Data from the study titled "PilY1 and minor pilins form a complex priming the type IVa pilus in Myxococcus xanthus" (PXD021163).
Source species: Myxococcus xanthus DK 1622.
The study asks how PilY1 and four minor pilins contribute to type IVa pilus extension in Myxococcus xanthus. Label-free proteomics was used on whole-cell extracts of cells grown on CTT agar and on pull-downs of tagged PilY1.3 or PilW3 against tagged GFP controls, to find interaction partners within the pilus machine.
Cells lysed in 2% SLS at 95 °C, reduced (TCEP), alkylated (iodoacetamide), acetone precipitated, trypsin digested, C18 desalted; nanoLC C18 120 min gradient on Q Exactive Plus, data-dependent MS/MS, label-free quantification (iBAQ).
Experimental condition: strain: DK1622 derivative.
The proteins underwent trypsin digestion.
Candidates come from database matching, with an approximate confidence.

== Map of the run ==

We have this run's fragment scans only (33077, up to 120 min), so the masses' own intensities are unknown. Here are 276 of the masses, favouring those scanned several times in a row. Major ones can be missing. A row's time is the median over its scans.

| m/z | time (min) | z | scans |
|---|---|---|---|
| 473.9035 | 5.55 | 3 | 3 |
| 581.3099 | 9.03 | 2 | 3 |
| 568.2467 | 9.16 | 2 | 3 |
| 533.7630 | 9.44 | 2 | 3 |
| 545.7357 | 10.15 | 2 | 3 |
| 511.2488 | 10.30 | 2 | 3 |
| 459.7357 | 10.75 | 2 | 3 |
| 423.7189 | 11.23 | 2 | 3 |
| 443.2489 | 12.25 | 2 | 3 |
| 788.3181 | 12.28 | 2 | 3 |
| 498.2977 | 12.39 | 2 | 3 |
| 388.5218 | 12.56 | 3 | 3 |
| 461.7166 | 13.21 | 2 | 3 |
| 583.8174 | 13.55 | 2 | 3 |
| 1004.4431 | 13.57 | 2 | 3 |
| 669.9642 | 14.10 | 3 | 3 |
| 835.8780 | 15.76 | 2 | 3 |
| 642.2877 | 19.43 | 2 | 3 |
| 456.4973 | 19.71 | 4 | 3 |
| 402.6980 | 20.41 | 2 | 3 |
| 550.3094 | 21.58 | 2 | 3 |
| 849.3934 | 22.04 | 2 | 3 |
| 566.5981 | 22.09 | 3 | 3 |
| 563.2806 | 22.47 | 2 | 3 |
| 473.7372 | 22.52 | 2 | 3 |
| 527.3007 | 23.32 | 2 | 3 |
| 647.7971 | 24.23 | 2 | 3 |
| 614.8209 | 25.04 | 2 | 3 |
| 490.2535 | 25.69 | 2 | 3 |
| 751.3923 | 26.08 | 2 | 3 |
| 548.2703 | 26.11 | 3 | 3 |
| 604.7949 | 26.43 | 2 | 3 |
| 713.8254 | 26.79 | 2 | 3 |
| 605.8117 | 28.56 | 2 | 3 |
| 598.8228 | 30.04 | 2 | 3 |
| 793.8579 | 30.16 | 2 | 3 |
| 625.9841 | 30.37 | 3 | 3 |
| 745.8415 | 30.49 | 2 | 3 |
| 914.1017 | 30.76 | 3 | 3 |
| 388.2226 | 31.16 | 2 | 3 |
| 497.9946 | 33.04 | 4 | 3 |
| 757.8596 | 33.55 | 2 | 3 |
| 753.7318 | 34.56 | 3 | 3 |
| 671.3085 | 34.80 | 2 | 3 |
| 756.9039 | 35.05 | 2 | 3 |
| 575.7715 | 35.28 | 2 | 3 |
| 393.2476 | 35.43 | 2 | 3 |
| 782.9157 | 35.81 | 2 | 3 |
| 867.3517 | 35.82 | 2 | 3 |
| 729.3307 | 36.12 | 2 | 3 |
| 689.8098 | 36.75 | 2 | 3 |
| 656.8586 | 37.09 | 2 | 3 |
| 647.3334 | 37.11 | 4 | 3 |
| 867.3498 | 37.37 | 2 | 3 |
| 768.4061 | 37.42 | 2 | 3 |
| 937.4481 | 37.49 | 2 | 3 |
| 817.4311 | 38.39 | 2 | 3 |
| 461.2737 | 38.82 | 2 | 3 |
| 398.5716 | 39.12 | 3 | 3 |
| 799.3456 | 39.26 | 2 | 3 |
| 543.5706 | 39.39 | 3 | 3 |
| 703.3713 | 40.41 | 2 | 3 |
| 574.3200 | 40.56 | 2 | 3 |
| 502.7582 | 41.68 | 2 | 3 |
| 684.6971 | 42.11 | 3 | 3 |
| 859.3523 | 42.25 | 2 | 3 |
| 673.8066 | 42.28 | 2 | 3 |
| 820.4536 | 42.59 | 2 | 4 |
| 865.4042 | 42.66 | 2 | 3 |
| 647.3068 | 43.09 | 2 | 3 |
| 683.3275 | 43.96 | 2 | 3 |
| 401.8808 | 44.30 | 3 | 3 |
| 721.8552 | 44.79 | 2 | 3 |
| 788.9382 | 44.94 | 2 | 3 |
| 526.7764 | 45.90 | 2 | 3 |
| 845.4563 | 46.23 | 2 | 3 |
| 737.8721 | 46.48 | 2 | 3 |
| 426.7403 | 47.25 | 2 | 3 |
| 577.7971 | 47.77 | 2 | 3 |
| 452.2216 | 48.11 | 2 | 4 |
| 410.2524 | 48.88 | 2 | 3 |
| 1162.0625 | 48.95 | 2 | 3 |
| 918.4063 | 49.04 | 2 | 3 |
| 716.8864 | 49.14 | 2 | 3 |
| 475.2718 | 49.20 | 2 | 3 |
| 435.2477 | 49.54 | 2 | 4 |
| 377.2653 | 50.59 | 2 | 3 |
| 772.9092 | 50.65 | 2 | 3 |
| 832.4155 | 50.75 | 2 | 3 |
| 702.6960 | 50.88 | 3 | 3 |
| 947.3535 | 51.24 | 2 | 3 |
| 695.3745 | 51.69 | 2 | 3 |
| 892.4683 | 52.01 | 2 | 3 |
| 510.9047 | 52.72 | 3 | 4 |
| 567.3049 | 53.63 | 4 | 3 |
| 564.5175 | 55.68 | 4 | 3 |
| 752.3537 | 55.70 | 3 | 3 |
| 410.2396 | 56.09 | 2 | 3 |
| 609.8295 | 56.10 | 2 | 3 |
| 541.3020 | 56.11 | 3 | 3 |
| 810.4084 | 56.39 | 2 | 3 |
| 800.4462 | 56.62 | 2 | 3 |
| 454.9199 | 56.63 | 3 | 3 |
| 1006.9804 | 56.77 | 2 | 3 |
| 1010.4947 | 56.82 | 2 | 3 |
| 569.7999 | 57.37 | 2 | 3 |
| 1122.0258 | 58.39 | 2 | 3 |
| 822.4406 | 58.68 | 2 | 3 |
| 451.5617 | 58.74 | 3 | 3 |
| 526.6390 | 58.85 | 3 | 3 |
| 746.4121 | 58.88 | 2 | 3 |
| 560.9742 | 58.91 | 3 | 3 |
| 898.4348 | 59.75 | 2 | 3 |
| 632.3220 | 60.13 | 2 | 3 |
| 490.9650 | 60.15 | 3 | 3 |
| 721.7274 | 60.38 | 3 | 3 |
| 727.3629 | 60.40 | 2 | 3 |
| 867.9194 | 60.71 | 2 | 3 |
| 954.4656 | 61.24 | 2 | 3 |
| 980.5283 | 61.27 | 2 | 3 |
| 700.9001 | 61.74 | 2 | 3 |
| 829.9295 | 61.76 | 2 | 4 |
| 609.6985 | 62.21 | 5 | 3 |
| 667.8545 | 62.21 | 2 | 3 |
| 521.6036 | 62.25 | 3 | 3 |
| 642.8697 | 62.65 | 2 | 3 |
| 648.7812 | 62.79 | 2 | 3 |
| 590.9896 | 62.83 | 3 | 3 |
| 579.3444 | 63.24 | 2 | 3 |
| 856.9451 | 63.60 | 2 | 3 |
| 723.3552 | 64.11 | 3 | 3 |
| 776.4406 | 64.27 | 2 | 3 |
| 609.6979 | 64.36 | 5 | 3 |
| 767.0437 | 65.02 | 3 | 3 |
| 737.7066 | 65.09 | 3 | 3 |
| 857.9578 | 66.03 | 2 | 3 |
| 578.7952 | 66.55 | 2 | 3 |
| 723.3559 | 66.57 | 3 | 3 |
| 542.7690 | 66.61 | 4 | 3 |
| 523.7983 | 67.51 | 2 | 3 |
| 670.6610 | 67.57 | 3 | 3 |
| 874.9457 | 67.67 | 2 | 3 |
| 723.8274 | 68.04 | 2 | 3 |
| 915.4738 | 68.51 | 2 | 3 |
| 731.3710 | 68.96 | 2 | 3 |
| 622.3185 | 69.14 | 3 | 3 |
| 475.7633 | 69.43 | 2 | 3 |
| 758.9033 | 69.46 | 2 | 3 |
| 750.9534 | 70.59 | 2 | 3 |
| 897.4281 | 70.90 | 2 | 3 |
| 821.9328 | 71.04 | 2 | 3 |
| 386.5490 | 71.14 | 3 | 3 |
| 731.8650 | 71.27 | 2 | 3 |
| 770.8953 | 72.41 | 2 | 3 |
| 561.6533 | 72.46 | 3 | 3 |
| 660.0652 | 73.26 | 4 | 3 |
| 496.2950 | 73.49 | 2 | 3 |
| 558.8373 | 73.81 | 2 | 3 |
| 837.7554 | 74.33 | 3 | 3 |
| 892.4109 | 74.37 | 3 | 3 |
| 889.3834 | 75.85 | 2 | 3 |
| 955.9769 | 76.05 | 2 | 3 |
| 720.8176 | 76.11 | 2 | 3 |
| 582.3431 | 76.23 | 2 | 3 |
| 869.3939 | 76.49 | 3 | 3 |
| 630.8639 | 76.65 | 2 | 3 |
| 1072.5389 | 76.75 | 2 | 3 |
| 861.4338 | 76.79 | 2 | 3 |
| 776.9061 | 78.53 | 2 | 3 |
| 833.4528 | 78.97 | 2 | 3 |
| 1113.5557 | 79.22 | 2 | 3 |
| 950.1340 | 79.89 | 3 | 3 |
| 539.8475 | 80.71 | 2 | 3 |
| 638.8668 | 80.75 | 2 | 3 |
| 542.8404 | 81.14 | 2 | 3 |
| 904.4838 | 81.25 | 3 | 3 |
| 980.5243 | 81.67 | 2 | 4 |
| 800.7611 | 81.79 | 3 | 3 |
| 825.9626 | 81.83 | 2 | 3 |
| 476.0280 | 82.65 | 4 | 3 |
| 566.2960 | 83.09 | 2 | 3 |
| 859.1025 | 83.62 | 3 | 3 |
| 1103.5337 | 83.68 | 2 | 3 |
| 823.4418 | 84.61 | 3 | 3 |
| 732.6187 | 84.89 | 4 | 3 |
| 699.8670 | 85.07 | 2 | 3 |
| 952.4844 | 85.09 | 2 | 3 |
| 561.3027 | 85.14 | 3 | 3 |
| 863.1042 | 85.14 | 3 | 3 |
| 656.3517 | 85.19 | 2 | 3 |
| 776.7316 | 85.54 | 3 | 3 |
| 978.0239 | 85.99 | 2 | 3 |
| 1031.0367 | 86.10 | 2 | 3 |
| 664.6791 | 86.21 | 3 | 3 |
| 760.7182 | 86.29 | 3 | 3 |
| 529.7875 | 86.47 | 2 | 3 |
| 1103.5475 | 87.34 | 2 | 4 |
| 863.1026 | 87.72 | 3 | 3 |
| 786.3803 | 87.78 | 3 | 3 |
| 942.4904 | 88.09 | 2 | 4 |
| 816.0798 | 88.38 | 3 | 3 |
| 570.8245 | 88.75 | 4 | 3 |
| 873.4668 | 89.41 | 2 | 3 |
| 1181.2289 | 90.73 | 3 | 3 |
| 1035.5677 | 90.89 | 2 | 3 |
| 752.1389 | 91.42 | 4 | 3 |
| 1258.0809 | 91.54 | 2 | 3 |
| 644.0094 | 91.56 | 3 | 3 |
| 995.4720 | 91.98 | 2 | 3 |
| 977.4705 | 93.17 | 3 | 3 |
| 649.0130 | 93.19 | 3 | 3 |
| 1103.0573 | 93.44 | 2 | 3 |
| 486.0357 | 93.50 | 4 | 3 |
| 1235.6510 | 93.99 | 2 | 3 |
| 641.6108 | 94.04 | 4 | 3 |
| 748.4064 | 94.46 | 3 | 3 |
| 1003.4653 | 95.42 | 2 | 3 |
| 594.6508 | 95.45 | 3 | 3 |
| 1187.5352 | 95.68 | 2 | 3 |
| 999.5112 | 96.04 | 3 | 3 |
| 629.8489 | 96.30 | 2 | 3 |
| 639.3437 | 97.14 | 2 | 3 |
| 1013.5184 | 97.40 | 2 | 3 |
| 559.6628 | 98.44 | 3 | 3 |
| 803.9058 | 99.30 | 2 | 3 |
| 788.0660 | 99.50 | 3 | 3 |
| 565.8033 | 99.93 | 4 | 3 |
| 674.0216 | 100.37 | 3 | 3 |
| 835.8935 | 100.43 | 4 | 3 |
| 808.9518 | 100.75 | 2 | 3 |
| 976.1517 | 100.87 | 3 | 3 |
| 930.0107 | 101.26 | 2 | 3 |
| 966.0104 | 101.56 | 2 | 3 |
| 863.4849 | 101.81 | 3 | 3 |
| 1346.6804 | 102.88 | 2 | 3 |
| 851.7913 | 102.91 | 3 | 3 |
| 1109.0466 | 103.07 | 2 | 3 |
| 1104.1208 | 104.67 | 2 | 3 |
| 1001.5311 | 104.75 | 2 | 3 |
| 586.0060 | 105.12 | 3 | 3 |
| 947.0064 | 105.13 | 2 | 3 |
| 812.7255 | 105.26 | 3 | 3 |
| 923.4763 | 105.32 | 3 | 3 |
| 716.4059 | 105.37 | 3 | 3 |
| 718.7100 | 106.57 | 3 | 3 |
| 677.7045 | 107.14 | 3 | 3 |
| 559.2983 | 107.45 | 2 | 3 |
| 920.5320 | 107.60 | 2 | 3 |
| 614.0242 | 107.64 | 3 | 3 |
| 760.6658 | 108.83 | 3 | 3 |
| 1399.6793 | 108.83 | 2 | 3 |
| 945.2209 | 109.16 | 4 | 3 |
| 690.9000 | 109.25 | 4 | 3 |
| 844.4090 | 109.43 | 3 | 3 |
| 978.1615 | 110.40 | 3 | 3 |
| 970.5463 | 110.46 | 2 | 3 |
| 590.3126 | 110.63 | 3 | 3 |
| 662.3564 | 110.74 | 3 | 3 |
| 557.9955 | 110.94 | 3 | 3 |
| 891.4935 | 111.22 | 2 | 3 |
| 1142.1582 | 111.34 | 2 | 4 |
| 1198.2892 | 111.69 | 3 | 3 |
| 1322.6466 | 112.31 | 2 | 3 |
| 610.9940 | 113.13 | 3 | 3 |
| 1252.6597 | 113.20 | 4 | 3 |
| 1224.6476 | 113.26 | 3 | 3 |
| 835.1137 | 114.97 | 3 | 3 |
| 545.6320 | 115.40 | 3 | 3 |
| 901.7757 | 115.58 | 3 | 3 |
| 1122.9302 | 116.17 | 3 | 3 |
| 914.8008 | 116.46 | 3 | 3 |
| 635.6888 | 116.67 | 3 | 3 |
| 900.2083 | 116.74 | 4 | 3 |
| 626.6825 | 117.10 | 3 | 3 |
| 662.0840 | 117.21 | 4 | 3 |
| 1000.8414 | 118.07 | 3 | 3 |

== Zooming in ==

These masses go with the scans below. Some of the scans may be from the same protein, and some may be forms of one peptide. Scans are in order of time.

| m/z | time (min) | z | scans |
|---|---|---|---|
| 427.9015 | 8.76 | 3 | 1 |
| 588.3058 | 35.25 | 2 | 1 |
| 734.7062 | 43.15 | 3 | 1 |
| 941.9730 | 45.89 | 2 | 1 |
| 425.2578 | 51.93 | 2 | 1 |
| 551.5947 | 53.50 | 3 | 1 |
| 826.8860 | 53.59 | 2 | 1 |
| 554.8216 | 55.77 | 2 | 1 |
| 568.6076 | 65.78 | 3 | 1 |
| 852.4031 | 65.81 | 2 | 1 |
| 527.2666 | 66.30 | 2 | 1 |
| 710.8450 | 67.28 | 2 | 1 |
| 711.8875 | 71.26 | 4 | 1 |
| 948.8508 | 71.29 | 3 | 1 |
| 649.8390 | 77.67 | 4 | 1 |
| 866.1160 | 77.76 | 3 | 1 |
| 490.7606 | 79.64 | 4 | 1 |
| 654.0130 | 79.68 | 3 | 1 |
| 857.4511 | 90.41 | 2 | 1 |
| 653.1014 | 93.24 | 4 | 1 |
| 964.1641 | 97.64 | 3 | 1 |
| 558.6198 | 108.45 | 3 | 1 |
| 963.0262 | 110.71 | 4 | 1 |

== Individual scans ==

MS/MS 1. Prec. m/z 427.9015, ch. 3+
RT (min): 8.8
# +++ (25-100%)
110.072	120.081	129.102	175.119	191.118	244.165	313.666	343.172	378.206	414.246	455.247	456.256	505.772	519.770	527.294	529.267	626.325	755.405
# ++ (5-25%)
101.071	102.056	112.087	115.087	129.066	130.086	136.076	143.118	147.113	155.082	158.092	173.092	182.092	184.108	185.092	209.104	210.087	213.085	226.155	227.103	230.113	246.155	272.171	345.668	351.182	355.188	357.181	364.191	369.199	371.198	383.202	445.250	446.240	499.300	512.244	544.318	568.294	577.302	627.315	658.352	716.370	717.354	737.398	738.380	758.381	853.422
ID: RGELAPEREPK
Confidence in the match: very strong
Next best: none in contention
Marked peaks: 102.056 is immonium E | 112.087 is immonium R-NH3 | 129.102 is y1-H2O | 130.086 is y1-NH3 | 147.113 is y1 | 226.155 is y2-H2O | 244.165 is y2 | 343.172 is b3 | 369.199 is y6-H2O²⁺ | 378.206 is y6²⁺ | 383.202 is internal-PER | 446.240 is b8-H2O²⁺ | 455.247 is b8²⁺ | 456.256 is b4 | 499.300 is a5 | 512.244 is internal-PERE | 519.770 is b9²⁺ | 527.294 is b5 | 568.294 is b10²⁺ | 658.352 is y5 | 737.398 is y6-H2O | 738.380 is y6-NH3 | 755.405 is y6
Probably mixed in: AFAHHGDVAQAR/3 at m/z 427.21, with 175.119 is y1 | 246.155 is y2 | 445.250 is y4 | 544.318 is y5 | 716.370 is y7 | 853.422 is y8

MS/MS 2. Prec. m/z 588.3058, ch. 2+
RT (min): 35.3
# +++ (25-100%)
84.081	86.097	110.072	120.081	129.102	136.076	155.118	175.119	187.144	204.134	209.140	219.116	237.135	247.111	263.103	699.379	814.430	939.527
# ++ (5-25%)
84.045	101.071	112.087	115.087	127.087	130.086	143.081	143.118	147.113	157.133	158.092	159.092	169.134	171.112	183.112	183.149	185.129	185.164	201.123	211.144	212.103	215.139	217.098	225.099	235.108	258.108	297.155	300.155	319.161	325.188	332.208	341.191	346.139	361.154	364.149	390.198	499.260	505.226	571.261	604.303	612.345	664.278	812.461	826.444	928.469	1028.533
ID: FDTISLASHGK
Confidence in the match: very strong
Next best: none in contention
Marked peaks: 84.081 is immonium K-NH3 | 86.097 is immonium L/I | 110.072 is immonium H | 120.081 is immonium F | 129.102 is y1-H2O | 130.086 is y1-NH3 | 147.113 is y1 | 204.134 is y2 | 235.108 is a2 | 263.103 is b2 | 341.191 is y3 | 346.139 is b3-H2O | 364.149 is b3 | 499.260 is y5 | 612.345 is y6 | 699.379 is y7 | 812.461 is y8 | 1028.533 is y10

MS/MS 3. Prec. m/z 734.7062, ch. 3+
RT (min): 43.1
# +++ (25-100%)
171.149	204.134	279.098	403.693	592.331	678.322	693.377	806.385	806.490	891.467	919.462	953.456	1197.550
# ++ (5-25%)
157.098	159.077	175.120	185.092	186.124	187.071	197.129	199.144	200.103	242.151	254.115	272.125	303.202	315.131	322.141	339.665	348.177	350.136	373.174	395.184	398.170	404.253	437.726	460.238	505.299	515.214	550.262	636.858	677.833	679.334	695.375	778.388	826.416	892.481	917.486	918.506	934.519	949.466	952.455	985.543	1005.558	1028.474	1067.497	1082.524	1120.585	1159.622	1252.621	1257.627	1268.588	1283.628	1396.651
ID: YRTEQQIYDAQITSTTVGK
Confidence in the match: very strong
Next best: none in contention
Marked peaks: 157.098 is internal-VG | 159.077 is internal-DA-CO | 186.124 is y2-H2O | 187.071 is internal-DA | 200.103 is internal-AQ | 204.134 is y2 | 242.151 is internal-QI | 279.098 is internal-YD | 303.202 is y3 | 315.131 is internal-DAQ | 339.665 is b5²⁺ | 350.136 is internal-YDA | 395.184 is b6-NH3²⁺ | 403.693 is b6²⁺ | 404.253 is y4 | 460.238 is b7²⁺ | 505.299 is y5 | 550.262 is b4 | 592.331 is y6 | 678.322 is b5 | 693.377 is y7 | 778.388 is a6 | 806.385 is b6 | 891.467 is a7 | 917.486 is y9-NH3 | 919.462 is b7 | 934.519 is y9 | 1005.558 is y10 | 1082.524 is b8 | 1120.585 is y11 | 1197.550 is b9 | 1268.588 is b10 | 1396.651 is b11

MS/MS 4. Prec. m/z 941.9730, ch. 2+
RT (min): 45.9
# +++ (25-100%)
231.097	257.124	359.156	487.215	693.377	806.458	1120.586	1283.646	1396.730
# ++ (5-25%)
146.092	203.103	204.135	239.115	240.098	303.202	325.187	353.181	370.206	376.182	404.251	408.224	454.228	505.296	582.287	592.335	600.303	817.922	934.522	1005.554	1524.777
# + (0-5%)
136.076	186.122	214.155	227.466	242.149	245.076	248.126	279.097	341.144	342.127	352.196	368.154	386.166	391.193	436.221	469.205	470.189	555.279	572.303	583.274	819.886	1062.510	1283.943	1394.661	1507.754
Relative to scan 3, the neutral mass is about 319.17 Da lighter. The peaks in common include scan 3's y3, y4, y5, y6, y7, y9, y10 and y11. Moved by the same mass: scan 3's b4 to 231.097 (b2 here), b5 to 359.156 (b3 here), b6 to 487.215 (b4 here), b7 to 600.303 (b5 here).
ID: TEQQIYDAQITSTTVGK
Confidence in the match: very strong
Next best: none in contention
Marked peaks: 136.076 is immonium Y | 186.122 is y2-H2O | 203.103 is a2 | 204.135 is y2 | 214.155 is internal-QI-CO | 231.097 is b2 | 242.149 is internal-QI | 257.124 is internal-QQ | 279.097 is internal-YD | 303.202 is y3 | 341.144 is b3-H2O | 342.127 is b3-NH3 | 359.156 is b3 | 368.154 is internal-EQQ-H2O | 370.206 is internal-QQI | 386.166 is internal-EQQ | 404.251 is y4 | 469.205 is b4-H2O | 470.189 is b4-NH3 | 487.215 is b4 | 505.296 is y5 | 572.303 is a5 | 582.287 is b5-H2O | 583.274 is b5-NH3 | 592.335 is y6 | 600.303 is b5 | 693.377 is y7 | 806.458 is y8 | 817.922 is y15-H2O²⁺ | 934.522 is y9 | 1005.554 is y10 | 1120.586 is y11 | 1283.646 is y12 | 1396.730 is y13 | 1507.754 is y14-NH3 | 1524.777 is y14

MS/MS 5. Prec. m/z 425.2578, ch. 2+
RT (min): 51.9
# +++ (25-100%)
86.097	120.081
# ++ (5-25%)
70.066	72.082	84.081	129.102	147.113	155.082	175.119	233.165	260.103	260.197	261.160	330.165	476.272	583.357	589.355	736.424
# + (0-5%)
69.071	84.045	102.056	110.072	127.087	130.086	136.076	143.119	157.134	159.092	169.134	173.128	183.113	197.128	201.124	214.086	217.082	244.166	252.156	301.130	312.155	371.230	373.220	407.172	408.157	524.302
ID: IFISELK
Confidence in the match: very strong
Next best: none in contention
Marked peaks: 84.045 is immonium E-H2O | 84.081 is immonium K-NH3 | 86.097 is immonium L/I | 102.056 is immonium E | 120.081 is immonium F | 129.102 is y1-H2O | 130.086 is y1-NH3 | 147.113 is y1 | 173.128 is internal-IS-CO | 183.113 is internal-IS-H2O | 201.124 is internal-IS | 217.082 is internal-SE | 233.165 is a2 | 260.197 is y2 | 261.160 is b2 | 312.155 is internal-ISE-H2O | 330.165 is internal-ISE | 371.230 is y3-H2O | 476.272 is y4 | 589.355 is y5 | 736.424 is y6

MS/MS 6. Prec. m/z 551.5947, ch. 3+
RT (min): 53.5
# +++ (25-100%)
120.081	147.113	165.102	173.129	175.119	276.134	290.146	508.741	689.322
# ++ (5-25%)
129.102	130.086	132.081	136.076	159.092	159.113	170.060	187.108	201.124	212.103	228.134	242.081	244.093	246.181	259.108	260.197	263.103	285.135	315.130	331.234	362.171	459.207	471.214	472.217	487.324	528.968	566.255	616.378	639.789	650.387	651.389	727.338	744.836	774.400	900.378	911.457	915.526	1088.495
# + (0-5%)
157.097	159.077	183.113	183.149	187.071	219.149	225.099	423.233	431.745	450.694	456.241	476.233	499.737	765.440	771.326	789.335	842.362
ID: FQVFDVPGSDRDDR
Confidence in the match: very strong
Next best: none in contention
Marked peaks: 120.081 is immonium F | 175.119 is y1 | 228.134 is internal-QV | 259.108 is b2-NH3 | 263.103 is internal-FD | 276.134 is b2 | 290.146 is y2 | 362.171 is internal-VFD | 450.694 is y8-NH3²⁺ | 459.207 is y8²⁺ | 499.737 is y9-H2O²⁺ | 508.741 is y9²⁺ | 566.255 is y10²⁺ | 639.789 is y11²⁺ | 689.322 is y12²⁺ | 744.836 is y13-NH3²⁺ | 900.378 is y8-NH3
Probably mixed in: WFHSETPNYGVALK/3 at m/z 550.28, with 147.113 is y1 | 260.197 is y2 | 331.234 is y3 | 471.214 is b3 | 487.324 is y5 | 650.387 is y6

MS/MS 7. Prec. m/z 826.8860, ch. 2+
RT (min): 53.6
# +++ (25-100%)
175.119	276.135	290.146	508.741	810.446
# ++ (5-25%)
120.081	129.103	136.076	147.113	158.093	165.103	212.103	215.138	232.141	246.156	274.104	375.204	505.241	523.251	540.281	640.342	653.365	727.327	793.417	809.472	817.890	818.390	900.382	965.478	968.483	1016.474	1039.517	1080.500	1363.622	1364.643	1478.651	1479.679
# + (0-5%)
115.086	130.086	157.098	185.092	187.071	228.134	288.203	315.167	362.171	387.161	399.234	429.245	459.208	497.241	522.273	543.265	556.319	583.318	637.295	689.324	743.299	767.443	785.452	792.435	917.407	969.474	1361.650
The same neutral mass as scan 6, at another charge and at about the same time. Recurring here: that scan's b2, y1, y2, y8²⁺, y9²⁺ and y12²⁺.
ID: FQVFDVPGSDRDDR
Confidence in the match: very strong
Next best: none in contention
Marked peaks: 120.081 is immonium F | 158.093 is y1-NH3 | 175.119 is y1 | 228.134 is internal-QV | 276.135 is b2 | 290.146 is y2 | 362.171 is internal-VFD | 375.204 is b3 | 387.161 is y3-H2O | 459.208 is y8²⁺ | 505.241 is b4-NH3 | 508.741 is y9²⁺ | 522.273 is b4 | 543.265 is y4-H2O | 637.295 is b5 | 689.324 is y12²⁺ | 817.890 is precursor-H2O²⁺ | 818.390 is precursor-H2O²⁺ M+1 | 900.382 is y8-NH3 | 917.407 is y8 | 1016.474 is y9 | 1363.622 is b12 | 1478.651 is b13

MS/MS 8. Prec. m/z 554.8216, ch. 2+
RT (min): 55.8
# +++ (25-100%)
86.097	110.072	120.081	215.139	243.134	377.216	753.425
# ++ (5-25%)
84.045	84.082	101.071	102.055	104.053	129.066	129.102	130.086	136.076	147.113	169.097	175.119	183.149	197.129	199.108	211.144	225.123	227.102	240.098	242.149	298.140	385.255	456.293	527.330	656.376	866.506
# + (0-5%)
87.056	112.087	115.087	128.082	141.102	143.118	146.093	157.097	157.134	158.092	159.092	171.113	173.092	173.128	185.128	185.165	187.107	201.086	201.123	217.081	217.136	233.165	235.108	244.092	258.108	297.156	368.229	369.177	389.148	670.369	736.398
ID: ELLPEAAPLR
Confidence in the match: very strong
Next best: none in contention
Marked peaks: 84.045 is immonium E-H2O | 86.097 is immonium L/I | 102.055 is a1 | 112.087 is immonium R-NH3 | 141.102 is internal-AP-CO | 158.092 is y1-NH3 | 169.097 is internal-AP | 173.092 is internal-EA-CO | 175.119 is y1 | 183.149 is internal-LP-CO | 199.108 is internal-PE-CO | 201.086 is internal-EA | 211.144 is internal-LP | 215.139 is a2 | 225.123 is b2-H2O | 227.102 is internal-PE | 243.134 is b2 | 298.140 is internal-PEA | 368.229 is y3-NH3 | 369.177 is internal-PEAA | 377.216 is y7²⁺ | 385.255 is y3 | 456.293 is y4 | 527.330 is y5 | 656.376 is y6 | 736.398 is y7-NH3 | 753.425 is y7 | 866.506 is y8

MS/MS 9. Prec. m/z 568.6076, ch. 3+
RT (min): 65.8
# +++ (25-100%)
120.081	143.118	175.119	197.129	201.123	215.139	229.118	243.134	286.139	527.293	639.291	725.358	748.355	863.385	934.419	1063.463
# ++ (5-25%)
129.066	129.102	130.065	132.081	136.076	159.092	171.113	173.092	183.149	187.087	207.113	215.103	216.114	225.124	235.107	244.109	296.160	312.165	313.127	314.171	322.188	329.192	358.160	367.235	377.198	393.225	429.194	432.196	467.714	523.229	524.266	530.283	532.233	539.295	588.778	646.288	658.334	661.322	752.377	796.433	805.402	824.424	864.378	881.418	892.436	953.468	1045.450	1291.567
ID: EIAVDLEADSMHAFR
Confidence in the match: very strong
Next best: none in contention
Marked peaks: 120.081 is immonium F | 143.118 is internal-AV-CO | 171.113 is internal-AV | 175.119 is y1 | 201.123 is internal-DL-CO | 215.103 is internal-VD | 215.139 is a2 | 225.124 is b2-H2O | 229.118 is internal-DL | 243.134 is b2 | 286.139 is internal-AVD | 296.160 is b3-H2O | 314.171 is b3 | 322.188 is y2 | 358.160 is internal-DLE | 393.225 is y3 | 429.194 is internal-DLEA | 432.196 is y7²⁺ | 467.714 is y8²⁺ | 523.229 is y9-H2O²⁺ | 530.283 is y4 | 532.233 is y9²⁺ | 588.778 is y10²⁺ | 646.288 is y11²⁺ | 661.322 is y5 | 748.355 is y6 | 752.377 is b7-H2O | 863.385 is y7 | 934.419 is y8 | 1045.450 is y9-H2O | 1063.463 is y9 | 1291.567 is y11
Probably mixed in: GRPLDEGVEIDFAMR/3 at m/z 568.95, with 377.198 is y3 | 524.266 is y4 | 539.295 is b5 | 639.291 is y5 | 725.358 is b7 | 824.424 is b8 | 881.418 is y7 | 953.468 is b9

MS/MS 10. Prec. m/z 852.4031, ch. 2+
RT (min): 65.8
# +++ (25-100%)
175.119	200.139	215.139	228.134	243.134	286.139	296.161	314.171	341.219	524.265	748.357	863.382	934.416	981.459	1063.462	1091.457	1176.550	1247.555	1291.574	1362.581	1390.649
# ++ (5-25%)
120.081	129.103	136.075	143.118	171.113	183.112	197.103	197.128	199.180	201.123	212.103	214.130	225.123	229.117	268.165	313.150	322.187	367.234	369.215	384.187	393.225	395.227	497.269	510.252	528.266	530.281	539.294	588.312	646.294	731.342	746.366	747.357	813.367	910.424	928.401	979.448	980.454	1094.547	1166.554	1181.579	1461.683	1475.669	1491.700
Same neutral mass as scan 9, in a different charge state and at about the same time. Shared peaks include scan 9's y3, y4, y6, y7, y8, y9, y11 and y11²⁺.
ID: EIAVDLEADSMHAFR
Confidence in the match: very strong
Next best: none in contention
Marked peaks: 120.081 is immonium F | 143.118 is internal-AV-CO | 171.113 is internal-AV | 175.119 is y1 | 201.123 is internal-DL-CO | 215.139 is a2 | 225.123 is b2-H2O | 229.117 is internal-DL | 243.134 is b2 | 286.139 is internal-AVD | 296.161 is b3-H2O | 314.171 is b3 | 322.187 is y2 | 393.225 is y3 | 395.227 is b4-H2O | 510.252 is b5-H2O | 528.266 is b5 | 530.281 is y4 | 646.294 is y11²⁺ | 731.342 is y13²⁺ | 748.357 is y6 | 863.382 is y7 | 934.416 is y8 | 1063.462 is y9 | 1176.550 is y10 | 1291.574 is y11 | 1390.649 is y12 | 1461.683 is y13

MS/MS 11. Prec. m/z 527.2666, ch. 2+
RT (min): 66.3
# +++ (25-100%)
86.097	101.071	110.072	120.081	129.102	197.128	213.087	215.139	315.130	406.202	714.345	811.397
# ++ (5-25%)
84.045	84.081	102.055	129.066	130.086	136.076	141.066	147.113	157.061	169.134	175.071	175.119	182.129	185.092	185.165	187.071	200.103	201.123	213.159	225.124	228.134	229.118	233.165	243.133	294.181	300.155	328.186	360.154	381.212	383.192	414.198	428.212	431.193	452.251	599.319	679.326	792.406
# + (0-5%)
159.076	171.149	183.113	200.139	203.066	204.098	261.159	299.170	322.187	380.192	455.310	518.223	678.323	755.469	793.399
ID: ELPDFASFK
Confidence in the match: very strong
Next best: none in contention
Marked peaks: 84.045 is immonium E-H2O | 84.081 is immonium K-NH3 | 86.097 is immonium L/I | 102.055 is a1 | 120.081 is immonium F | 129.102 is y1-H2O | 130.086 is y1-NH3 | 141.066 is internal-AS-H2O | 147.113 is y1 | 159.076 is internal-AS | 185.092 is internal-PD-CO | 213.087 is internal-PD | 215.139 is a2 | 225.124 is b2-H2O | 243.133 is b2 | 294.181 is y2 | 360.154 is internal-PDF | 381.212 is y3 | 406.202 is y7²⁺ | 431.193 is internal-PDFA | 452.251 is y4 | 518.223 is internal-PDFAS | 599.319 is y5 | 714.345 is y6 | 811.397 is y7

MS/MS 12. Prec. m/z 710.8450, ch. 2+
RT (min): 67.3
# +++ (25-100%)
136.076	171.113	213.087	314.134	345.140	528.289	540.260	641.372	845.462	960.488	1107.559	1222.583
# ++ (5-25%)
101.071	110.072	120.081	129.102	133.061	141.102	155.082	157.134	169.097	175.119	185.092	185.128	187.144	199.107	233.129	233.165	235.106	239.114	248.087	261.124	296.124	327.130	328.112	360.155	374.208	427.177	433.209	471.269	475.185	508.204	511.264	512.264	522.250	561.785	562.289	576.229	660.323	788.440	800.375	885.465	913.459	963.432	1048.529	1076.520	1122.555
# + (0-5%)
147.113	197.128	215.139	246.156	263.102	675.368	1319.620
ID: TPDFDGFLGPQAR
Confidence in the match: very strong
Next best: none in contention
Marked peaks: 101.071 is immonium Q | 120.081 is immonium F | 155.082 is internal-GP | 171.113 is a2 | 175.119 is y1 | 185.092 is internal-PD-CO | 199.107 is b2 | 213.087 is internal-PD | 235.106 is internal-DF-CO | 246.156 is y2 | 263.102 is internal-DF | 296.124 is b3-H2O | 314.134 is b3 | 360.155 is internal-PDF | 433.209 is internal-DGFL | 471.269 is y4 | 475.185 is internal-PDFD | 511.264 is y5-NH3 | 528.289 is y5 | 576.229 is b5 | 641.372 is y6 | 660.323 is y12²⁺ | 788.440 is y7 | 845.462 is y8 | 960.488 is y9 | 1107.559 is y10 | 1222.583 is y11

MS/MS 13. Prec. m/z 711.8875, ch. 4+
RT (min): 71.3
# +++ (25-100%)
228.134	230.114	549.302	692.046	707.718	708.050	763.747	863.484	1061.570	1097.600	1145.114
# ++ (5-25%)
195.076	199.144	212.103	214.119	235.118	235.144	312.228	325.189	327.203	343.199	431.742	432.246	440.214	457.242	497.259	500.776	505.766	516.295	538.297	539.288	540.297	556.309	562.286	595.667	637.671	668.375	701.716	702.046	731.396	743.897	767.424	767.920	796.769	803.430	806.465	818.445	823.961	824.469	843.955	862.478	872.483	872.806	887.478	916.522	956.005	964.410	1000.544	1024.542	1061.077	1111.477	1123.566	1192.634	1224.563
ID: TQLNVPAPLHSTVLFEPHGPLVHANR
Confidence in the match: very strong
Next best: none in contention
Marked peaks: 212.103 is b2-H2O | 214.119 is internal-NV | 228.134 is internal-LN | 230.114 is b2 | 235.118 is internal-PH | 325.189 is b3-H2O | 327.203 is internal-LNV | 343.199 is b3 | 432.246 is y8²⁺ | 440.214 is b4-NH3 | 457.242 is b4 | 497.259 is y4 | 500.776 is y9²⁺ | 516.295 is internal-PAPLH | 538.297 is b5-H2O | 539.288 is b5-NH3 | 549.302 is y10²⁺ | 556.309 is b5 | 637.671 is y17³⁺ | 707.718 is y19³⁺ | 708.050 is y19³⁺ M+1 | 731.396 is y20³⁺ | 743.897 is y13²⁺ | 763.747 is y21³⁺ | 796.769 is y22³⁺ | 806.465 is y7 | 843.955 is y15²⁺ | 863.484 is y8 | 872.483 is y24³⁺ | 887.478 is y16²⁺ | 916.522 is b9-H2O | 956.005 is y17²⁺ | 1000.544 is y9 | 1061.077 is y19²⁺ | 1061.570 is y19²⁺ M+1 | 1097.600 is y10 | 1145.114 is y21²⁺

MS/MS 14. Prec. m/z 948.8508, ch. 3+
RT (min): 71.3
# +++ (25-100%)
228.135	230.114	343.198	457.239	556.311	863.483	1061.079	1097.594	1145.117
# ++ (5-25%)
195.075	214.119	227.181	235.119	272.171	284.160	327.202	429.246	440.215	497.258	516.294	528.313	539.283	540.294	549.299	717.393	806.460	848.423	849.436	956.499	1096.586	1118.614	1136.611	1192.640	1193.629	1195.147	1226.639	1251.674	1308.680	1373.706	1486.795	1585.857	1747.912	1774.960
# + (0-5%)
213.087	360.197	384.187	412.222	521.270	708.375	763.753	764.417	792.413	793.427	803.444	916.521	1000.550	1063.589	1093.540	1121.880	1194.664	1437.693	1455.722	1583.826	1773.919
The same neutral mass as scan 13, at another charge and at about the same time. Shared peaks include scan 13's y4, y7, y8, y9, y10, y10²⁺, y19²⁺ and y21²⁺.
ID: TQLNVPAPLHSTVLFEPHGPLVHANR
Confidence in the match: very strong
Next best: none in contention
Marked peaks: 213.087 is b2-NH3 | 214.119 is internal-NV | 228.135 is internal-LN | 230.114 is b2 | 235.119 is internal-PH | 327.202 is internal-LNV | 343.198 is b3 | 360.197 is y3 | 429.246 is a4 | 440.215 is b4-NH3 | 457.239 is b4 | 497.258 is y4 | 516.294 is internal-PAPLH | 528.313 is a5 | 539.283 is b5-NH3 | 549.299 is y10²⁺ | 556.311 is b5 | 793.427 is y14²⁺ | 803.444 is b8-H2O | 806.460 is y7 | 863.483 is y8 | 916.521 is b9-H2O | 1000.550 is y9 | 1061.079 is y19²⁺ | 1096.586 is y20²⁺ | 1097.594 is y10 | 1136.611 is y21-NH3²⁺ | 1145.117 is y21²⁺ | 1194.664 is y22²⁺ | 1226.639 is y11 | 1251.674 is y23²⁺ | 1373.706 is y12 | 1486.795 is y13 | 1585.857 is y14 | 1747.912 is b16 | 1773.919 is y16

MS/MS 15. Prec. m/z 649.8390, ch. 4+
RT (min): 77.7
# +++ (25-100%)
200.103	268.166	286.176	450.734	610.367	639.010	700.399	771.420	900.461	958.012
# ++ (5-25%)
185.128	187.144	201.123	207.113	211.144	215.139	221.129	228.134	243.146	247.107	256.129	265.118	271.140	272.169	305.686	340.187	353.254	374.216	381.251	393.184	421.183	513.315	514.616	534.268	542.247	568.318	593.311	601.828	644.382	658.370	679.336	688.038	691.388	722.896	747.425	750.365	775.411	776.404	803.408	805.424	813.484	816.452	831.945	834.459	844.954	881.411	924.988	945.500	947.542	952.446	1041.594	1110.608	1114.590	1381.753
ID: AAGAYTFPDAHLSAIYLSHPAGLPR
Confidence in the match: very strong
Next best: none in contention
Marked peaks: 200.103 is b3 | 243.146 is a4 | 268.166 is internal-GLP | 271.140 is b4 | 272.169 is y2 | 305.686 is y6²⁺ | 374.216 is y7²⁺ | 421.183 is internal-PDAH | 513.315 is y5 | 534.268 is internal-PDAHL | 568.318 is y16³⁺ | 610.367 is y6 | 639.010 is y18³⁺ | 688.038 is y19³⁺ | 691.388 is y13²⁺ | 747.425 is y7 | 816.452 is y15²⁺ | 834.459 is y8 | 947.542 is y9 | 958.012 is y18²⁺ | 1110.608 is y10 | 1381.753 is y13

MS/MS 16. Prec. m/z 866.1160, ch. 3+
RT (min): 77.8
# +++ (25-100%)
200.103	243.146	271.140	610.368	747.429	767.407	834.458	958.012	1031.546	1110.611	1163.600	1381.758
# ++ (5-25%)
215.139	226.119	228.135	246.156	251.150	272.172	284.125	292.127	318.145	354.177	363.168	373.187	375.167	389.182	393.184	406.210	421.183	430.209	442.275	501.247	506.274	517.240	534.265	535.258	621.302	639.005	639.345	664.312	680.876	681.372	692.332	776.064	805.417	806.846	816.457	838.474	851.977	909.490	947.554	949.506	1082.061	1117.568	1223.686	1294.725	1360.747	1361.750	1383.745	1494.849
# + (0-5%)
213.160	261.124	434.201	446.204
Same neutral mass as scan 15, at another charge and at about the same time. The peaks in common include scan 15's y6, y7, y8, y9, y10, y13, y15²⁺ and y18²⁺.
ID: AAGAYTFPDAHLSAIYLSHPAGLPR
Confidence in the match: very strong
Next best: none in contention
Marked peaks: 200.103 is b3 | 226.119 is internal-PAG | 243.146 is a4 | 251.150 is internal-HL | 271.140 is b4 | 272.172 is y2 | 284.125 is internal-PDA | 292.127 is internal-GAY | 363.168 is internal-AGAY | 406.210 is a5 | 421.183 is internal-PDAH | 434.201 is b5 | 442.275 is y4 | 501.247 is internal-YLSH | 517.240 is b6-H2O | 534.265 is internal-PDAHL | 535.258 is b6 | 610.368 is y6 | 621.302 is internal-PDAHLS | 639.345 is y12-NH3²⁺ | 664.312 is b7-H2O | 747.429 is y7 | 816.457 is y15²⁺ | 834.458 is y8 | 851.977 is y16²⁺ | 909.490 is y17²⁺ | 947.554 is y9 | 949.506 is y18-NH3²⁺ | 958.012 is y18²⁺ | 1031.546 is y19²⁺ | 1082.061 is y20²⁺ | 1110.611 is y10 | 1163.600 is y21²⁺ | 1223.686 is y11 | 1294.725 is y12 | 1381.758 is y13 | 1494.849 is y14

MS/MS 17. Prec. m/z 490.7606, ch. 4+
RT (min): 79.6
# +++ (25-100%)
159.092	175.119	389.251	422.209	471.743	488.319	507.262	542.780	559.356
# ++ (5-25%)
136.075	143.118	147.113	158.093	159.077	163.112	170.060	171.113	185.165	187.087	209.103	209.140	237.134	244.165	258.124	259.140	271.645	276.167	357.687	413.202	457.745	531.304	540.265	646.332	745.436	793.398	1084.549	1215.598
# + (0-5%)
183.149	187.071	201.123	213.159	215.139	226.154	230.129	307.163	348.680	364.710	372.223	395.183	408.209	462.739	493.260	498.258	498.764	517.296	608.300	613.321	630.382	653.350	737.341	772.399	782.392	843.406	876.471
ID: HVAPHATEVAAMWAVLTR
Confidence in the match: very strong
Next best: none in contention
Marked peaks: 143.118 is internal-VA-CO | 158.093 is y1-NH3 | 159.092 is immonium W | 171.113 is internal-VA | 175.119 is y1 | 185.165 is internal-VL-CO | 209.103 is internal-HA | 209.140 is a2 | 213.159 is internal-VL | 215.139 is internal-LT | 230.129 is internal-WA-CO | 237.134 is b2 | 258.124 is internal-WA | 259.140 is y2-NH3 | 271.645 is b5²⁺ | 276.167 is y2 | 307.163 is b6²⁺ | 348.680 is b7-H2O²⁺ | 357.687 is b7²⁺ | 364.710 is y6-NH3²⁺ | 372.223 is y3-NH3 | 389.251 is y3 | 413.202 is b8-H2O²⁺ | 422.209 is b8²⁺ | 462.739 is b9-H2O²⁺ | 471.743 is b9²⁺ | 488.319 is y4 | 498.258 is b10-H2O²⁺ | 507.262 is b10²⁺ | 542.780 is b11²⁺ | 559.356 is y5 | 608.300 is b12²⁺ | 613.321 is b6 | 745.436 is y6 | 843.406 is b8 | 876.471 is y7 | 1084.549 is b11 | 1215.598 is b12

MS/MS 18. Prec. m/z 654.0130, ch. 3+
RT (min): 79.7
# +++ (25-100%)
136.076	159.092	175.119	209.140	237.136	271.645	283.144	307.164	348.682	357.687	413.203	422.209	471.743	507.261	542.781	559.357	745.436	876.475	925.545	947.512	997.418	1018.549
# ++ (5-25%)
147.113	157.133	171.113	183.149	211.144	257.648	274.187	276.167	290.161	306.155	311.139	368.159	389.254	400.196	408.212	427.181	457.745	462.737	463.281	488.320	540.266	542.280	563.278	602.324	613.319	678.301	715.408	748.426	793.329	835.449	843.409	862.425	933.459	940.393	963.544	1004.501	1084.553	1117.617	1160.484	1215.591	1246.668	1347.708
The same neutral mass as scan 17, in a different charge state and at about the same time. Recurring here: that scan's b12, y1, y2, y3, y4, y5, y6 and y7.
ID: HVAPHATEVAAMWAVLTR
Confidence in the match: very strong
Next best: none in contention
Marked peaks: 159.092 is immonium W | 171.113 is internal-VA | 175.119 is y1 | 209.140 is a2 | 237.136 is b2 | 271.645 is b5²⁺ | 276.167 is y2 | 290.161 is b3-H2O | 306.155 is internal-APH | 307.164 is b6²⁺ | 348.682 is b7-H2O²⁺ | 357.687 is b7²⁺ | 389.254 is y3 | 413.203 is b8-H2O²⁺ | 422.209 is b8²⁺ | 462.737 is b9-H2O²⁺ | 471.743 is b9²⁺ | 488.320 is y4 | 507.261 is b10²⁺ | 542.280 is b5 | 542.781 is b11²⁺ | 559.357 is y5 | 613.319 is b6 | 745.436 is y6 | 843.409 is b8 | 876.475 is y7 | 947.512 is y8 | 1018.549 is y9 | 1084.553 is b11 | 1117.617 is y10 | 1215.591 is b12 | 1246.668 is y11 | 1347.708 is y12

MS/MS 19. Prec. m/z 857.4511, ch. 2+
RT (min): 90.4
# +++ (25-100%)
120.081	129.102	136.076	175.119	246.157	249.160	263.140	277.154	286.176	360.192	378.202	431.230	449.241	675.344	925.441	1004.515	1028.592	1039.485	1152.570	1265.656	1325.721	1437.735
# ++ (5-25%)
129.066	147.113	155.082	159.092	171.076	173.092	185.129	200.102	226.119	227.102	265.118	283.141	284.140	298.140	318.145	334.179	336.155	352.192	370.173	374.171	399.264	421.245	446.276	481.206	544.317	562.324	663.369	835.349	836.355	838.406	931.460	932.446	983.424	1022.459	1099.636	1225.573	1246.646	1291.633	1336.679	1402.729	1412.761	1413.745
ID: IYTALLNSYGGDWLK
Confidence in the match: strong
Next best: none in contention
Marked peaks: 129.102 is y1-H2O | 136.076 is immonium Y | 147.113 is y1 | 155.082 is internal-TA-H2O | 159.092 is immonium W | 173.092 is internal-TA | 185.129 is internal-AL | 249.160 is a2 | 265.118 is internal-YT | 277.154 is b2 | 286.176 is internal-TAL | 318.145 is internal-YTA-H2O | 336.155 is internal-YTA | 360.192 is b3-H2O | 378.202 is b3 | 421.245 is a4 | 431.230 is b4-H2O | 446.276 is y3 | 449.241 is b4 | 544.317 is b5-H2O | 562.324 is b5 | 675.344 is y6 | 838.406 is y7 | 925.441 is y8 | 1022.459 is y9-NH3 | 1039.485 is y9 | 1152.570 is y10 | 1265.656 is y11 | 1336.679 is y12 | 1437.735 is y13

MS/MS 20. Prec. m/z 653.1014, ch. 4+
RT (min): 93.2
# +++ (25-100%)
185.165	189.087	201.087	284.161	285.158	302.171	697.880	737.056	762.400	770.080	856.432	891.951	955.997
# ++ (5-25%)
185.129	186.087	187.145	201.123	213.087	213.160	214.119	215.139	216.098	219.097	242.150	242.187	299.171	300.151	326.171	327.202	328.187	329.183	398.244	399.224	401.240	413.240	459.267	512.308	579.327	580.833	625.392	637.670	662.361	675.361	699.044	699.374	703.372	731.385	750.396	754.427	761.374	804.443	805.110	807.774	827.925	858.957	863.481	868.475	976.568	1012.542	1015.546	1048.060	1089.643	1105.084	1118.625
ID: STLVNALKAGMEAYSRLPQGALYR
Confidence in the match: very strong
Next best: none in contention
Marked peaks: 185.129 is internal-AL | 186.087 is internal-NA | 187.145 is internal-TL-CO | 189.087 is b2 | 201.087 is internal-EA | 214.119 is internal-VN | 215.139 is internal-TL | 242.150 is internal-GAL | 242.187 is internal-LK | 284.161 is b3-H2O | 285.158 is internal-VNA | 299.171 is internal-NAL | 302.171 is b3 | 327.202 is internal-LVN | 401.240 is b4 | 459.267 is y8²⁺ | 579.327 is y5 | 580.833 is y10²⁺ | 637.670 is y17³⁺ | 662.361 is y11²⁺ | 675.361 is y18³⁺ | 697.880 is y12²⁺ | 699.044 is y19³⁺ | 699.374 is y19³⁺ M+1 | 737.056 is y20³⁺ | 762.400 is y13²⁺ | 770.080 is y21³⁺ | 804.443 is y7 | 807.774 is y22³⁺ | 827.925 is y14²⁺ | 856.432 is y15²⁺ | 891.951 is y16²⁺ | 955.997 is y17²⁺ | 1012.542 is y18²⁺ | 1048.060 is y19²⁺ | 1105.084 is y20²⁺
Probably mixed in: VIDALIENFAEA/2 at m/z 652.84, with 213.160 is b2 | 219.097 is y2 | 328.187 is b3 | 399.224 is b4 | 512.308 is b5 | 625.392 is b6 | 868.475 is b8 | 1015.546 is b9

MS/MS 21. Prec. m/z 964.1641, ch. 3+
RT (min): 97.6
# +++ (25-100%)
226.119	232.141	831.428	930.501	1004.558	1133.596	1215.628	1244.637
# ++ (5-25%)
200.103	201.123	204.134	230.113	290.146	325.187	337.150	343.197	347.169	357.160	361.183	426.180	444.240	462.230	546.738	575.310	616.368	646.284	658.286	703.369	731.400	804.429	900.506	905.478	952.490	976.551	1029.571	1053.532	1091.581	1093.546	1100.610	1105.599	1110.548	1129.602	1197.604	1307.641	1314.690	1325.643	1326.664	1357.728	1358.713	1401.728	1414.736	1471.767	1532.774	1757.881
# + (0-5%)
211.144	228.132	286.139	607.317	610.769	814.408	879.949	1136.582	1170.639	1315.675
ID: RYQVGTVTVEPQMSVDAVVQQLTADR
Confidence in the match: very strong
Next best: none in contention
Marked peaks: 201.123 is internal-TV | 226.119 is internal-PQ | 228.132 is internal-QV | 286.139 is internal-VDA | 290.146 is y2 | 325.187 is internal-QLT-H2O | 343.197 is internal-QLT | 357.160 is internal-PQM | 361.183 is y3 | 444.240 is b8-H2O²⁺ | 462.230 is y4 | 575.310 is y5 | 607.317 is b11-NH3²⁺ | 658.286 is internal-PQMSVD | 703.369 is y6 | 804.429 is b7 | 814.408 is y7-NH3 | 831.428 is y7 | 905.478 is b8 | 930.501 is y8 | 976.551 is a9 | 1004.558 is b9 | 1029.571 is y9 | 1093.546 is y20²⁺ | 1100.610 is y10 | 1105.599 is a10 | 1133.596 is b10 | 1197.604 is y11-H2O | 1215.628 is y11 | 1314.690 is y12 | 1358.713 is b12 | 1401.728 is y13 | 1532.774 is y14 | 1757.881 is y16

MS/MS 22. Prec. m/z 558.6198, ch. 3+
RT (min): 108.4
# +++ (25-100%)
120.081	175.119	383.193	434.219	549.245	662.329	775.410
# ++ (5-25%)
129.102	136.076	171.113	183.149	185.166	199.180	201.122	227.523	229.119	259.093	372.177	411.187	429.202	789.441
ID: EADILEEVLLDC[+57.0215]VR
Confidence in the match: strong
Next best: none in contention
Marked peaks: 175.119 is y1 | 201.122 is internal-DI-CO | 229.119 is internal-DI | 259.093 is internal-EE | 372.177 is internal-LEE | 411.187 is b4-H2O | 429.202 is b4 | 434.219 is y3 | 549.245 is y4 | 662.329 is y5 | 775.410 is y6

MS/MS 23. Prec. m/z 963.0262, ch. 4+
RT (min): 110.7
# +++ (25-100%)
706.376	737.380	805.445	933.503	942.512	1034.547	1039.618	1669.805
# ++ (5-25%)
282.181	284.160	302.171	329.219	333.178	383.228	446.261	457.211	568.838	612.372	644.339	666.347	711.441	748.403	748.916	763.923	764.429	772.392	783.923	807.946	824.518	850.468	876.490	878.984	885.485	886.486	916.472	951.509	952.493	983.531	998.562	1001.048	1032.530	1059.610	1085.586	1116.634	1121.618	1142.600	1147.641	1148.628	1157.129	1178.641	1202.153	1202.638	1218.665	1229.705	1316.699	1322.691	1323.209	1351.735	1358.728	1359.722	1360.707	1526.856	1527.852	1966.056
ID: KVTPSVVLTNPLMDALASQPPKDVEALTQVPYLGEK
Confidence in the match: very strong
Next best: none in contention
Marked peaks: 284.160 is internal-PSV | 329.219 is b3 | 333.178 is y3 | 383.228 is internal-PSVV | 446.261 is y4 | 457.211 is internal-PLMD | 568.838 is b11²⁺ | 612.372 is b6 | 666.347 is internal-PPKDVE | 706.376 is y6 | 711.441 is b7 | 748.403 is b14²⁺ | 772.392 is y14-H2O²⁺ | 783.923 is b15²⁺ | 805.445 is y7 | 824.518 is b8 | 885.485 is y16-NH3²⁺ | 916.472 is y8-NH3 | 933.503 is y8 | 942.512 is y17²⁺ | 983.531 is b19²⁺ | 1034.547 is y9 | 1039.618 is b10 | 1085.586 is y20²⁺ | 1147.641 is y10 | 1202.153 is b23²⁺ | 1218.665 is y11 | 1351.735 is b26²⁺ | 1966.056 is b19
Probably mixed in: IKAMEAAGILMAASPAELGTTLQEALKR/3 at m/z 962.19, with 644.339 is b6 | 1059.610 is y9 | 1116.634 is y10 | 1526.856 is y14

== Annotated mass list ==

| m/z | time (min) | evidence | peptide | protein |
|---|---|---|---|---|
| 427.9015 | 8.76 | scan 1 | RGELAPEREPK | Ribonuclease D (Q1CZQ7) |
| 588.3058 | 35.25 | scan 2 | FDTISLASHGK | Exopolyphosphatase (Q1DG60) |
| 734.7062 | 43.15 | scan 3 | YRTEQQIYDAQITSTTVGK | PrkA AAA domain-containing protein (Q1D548) |
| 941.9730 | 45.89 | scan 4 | TEQQIYDAQITSTTVGK | PrkA AAA domain-containing protein (Q1D548) |
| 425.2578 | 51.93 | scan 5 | IFISELK | 2-oxoadipate dioxygenase/decarboxylase (Q1DFG8) |
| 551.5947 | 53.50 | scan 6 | FQVFDVPGSDRDDR | PrkA AAA domain-containing protein (Q1D548) |
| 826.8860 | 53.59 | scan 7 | FQVFDVPGSDRDDR | PrkA AAA domain-containing protein (Q1D548) |
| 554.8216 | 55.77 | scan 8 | ELLPEAAPLR | Exopolyphosphatase (Q1DG60) |
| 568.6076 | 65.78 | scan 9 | EIAVDLEADSMHAFR | Ribonuclease D (Q1CZQ7) |
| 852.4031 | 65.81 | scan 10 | EIAVDLEADSMHAFR | Ribonuclease D (Q1CZQ7) |
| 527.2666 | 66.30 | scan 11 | ELPDFASFK | PrkA AAA domain-containing protein (Q1D548) |
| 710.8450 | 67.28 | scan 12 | TPDFDGFLGPQAR | 2-oxoadipate dioxygenase/decarboxylase (Q1DFG8) |
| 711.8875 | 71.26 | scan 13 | TQLNVPAPLHSTVLFEPHGPLVHANR | PrkA AAA domain-containing protein (Q1D548) |
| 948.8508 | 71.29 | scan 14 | TQLNVPAPLHSTVLFEPHGPLVHANR | PrkA AAA domain-containing protein (Q1D548) |
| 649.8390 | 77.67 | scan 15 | AAGAYTFPDAHLSAIYLSHPAGLPR | 2-oxoadipate dioxygenase/decarboxylase (Q1DFG8) |
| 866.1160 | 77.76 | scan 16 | AAGAYTFPDAHLSAIYLSHPAGLPR | 2-oxoadipate dioxygenase/decarboxylase (Q1DFG8) |
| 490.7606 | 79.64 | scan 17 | HVAPHATEVAAMWAVLTR | PrkA AAA domain-containing protein (Q1D548) |
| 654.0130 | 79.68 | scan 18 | HVAPHATEVAAMWAVLTR | PrkA AAA domain-containing protein (Q1D548) |
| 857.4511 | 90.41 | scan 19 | IYTALLNSYGGDWLK | PrkA AAA domain-containing protein (Q1D548) |
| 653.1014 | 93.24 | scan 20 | STLVNALKAGMEAYSRLPQGALYR | PrkA AAA domain-containing protein (Q1D548) |
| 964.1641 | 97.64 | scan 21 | RYQVGTVTVEPQMSVDAVVQQLTADR | PrkA AAA domain-containing protein (Q1D548) |
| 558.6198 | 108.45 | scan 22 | EADILEEVLLDC[+57.0215]VR | Ribonuclease D (Q1CZQ7) |
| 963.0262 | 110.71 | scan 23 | KVTPSVVLTNPLMDALASQPPKDVEALTQVPYLGEK | Ribonuclease D (Q1CZQ7) |

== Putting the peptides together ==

- Scans 1, 9, 10, 22 and 23: 4 peptides of Ribonuclease D (MXAN_5981, Q1CZQ7). These scans cover residues 29-43, 176-189, 297-307 and 333-368 of its 389 residues.
- Scans 2 and 8: 2 peptides of Exopolyphosphatase (MXAN_0080, Q1DG60). These scans cover residues 273-283 and 509-518 of its 576 residues.
- Scans 3, 4, 6, 7, 11, 13, 14, 17, 18, 19, 20 and 21: 9 peptides of PrkA AAA domain-containing protein (MXAN_4046, Q1D548). These scans cover residues 71-84, 123-146, 246-260, 275-326, 381-389 and 403-439 of its 748 residues.
- Scans 5, 12, 15 and 16: 3 peptides of 2-oxoadipate dioxygenase/decarboxylase (MXAN_0331, Q1DFG8). These scans cover residues 66-97 and 229-241 of its 251 residues.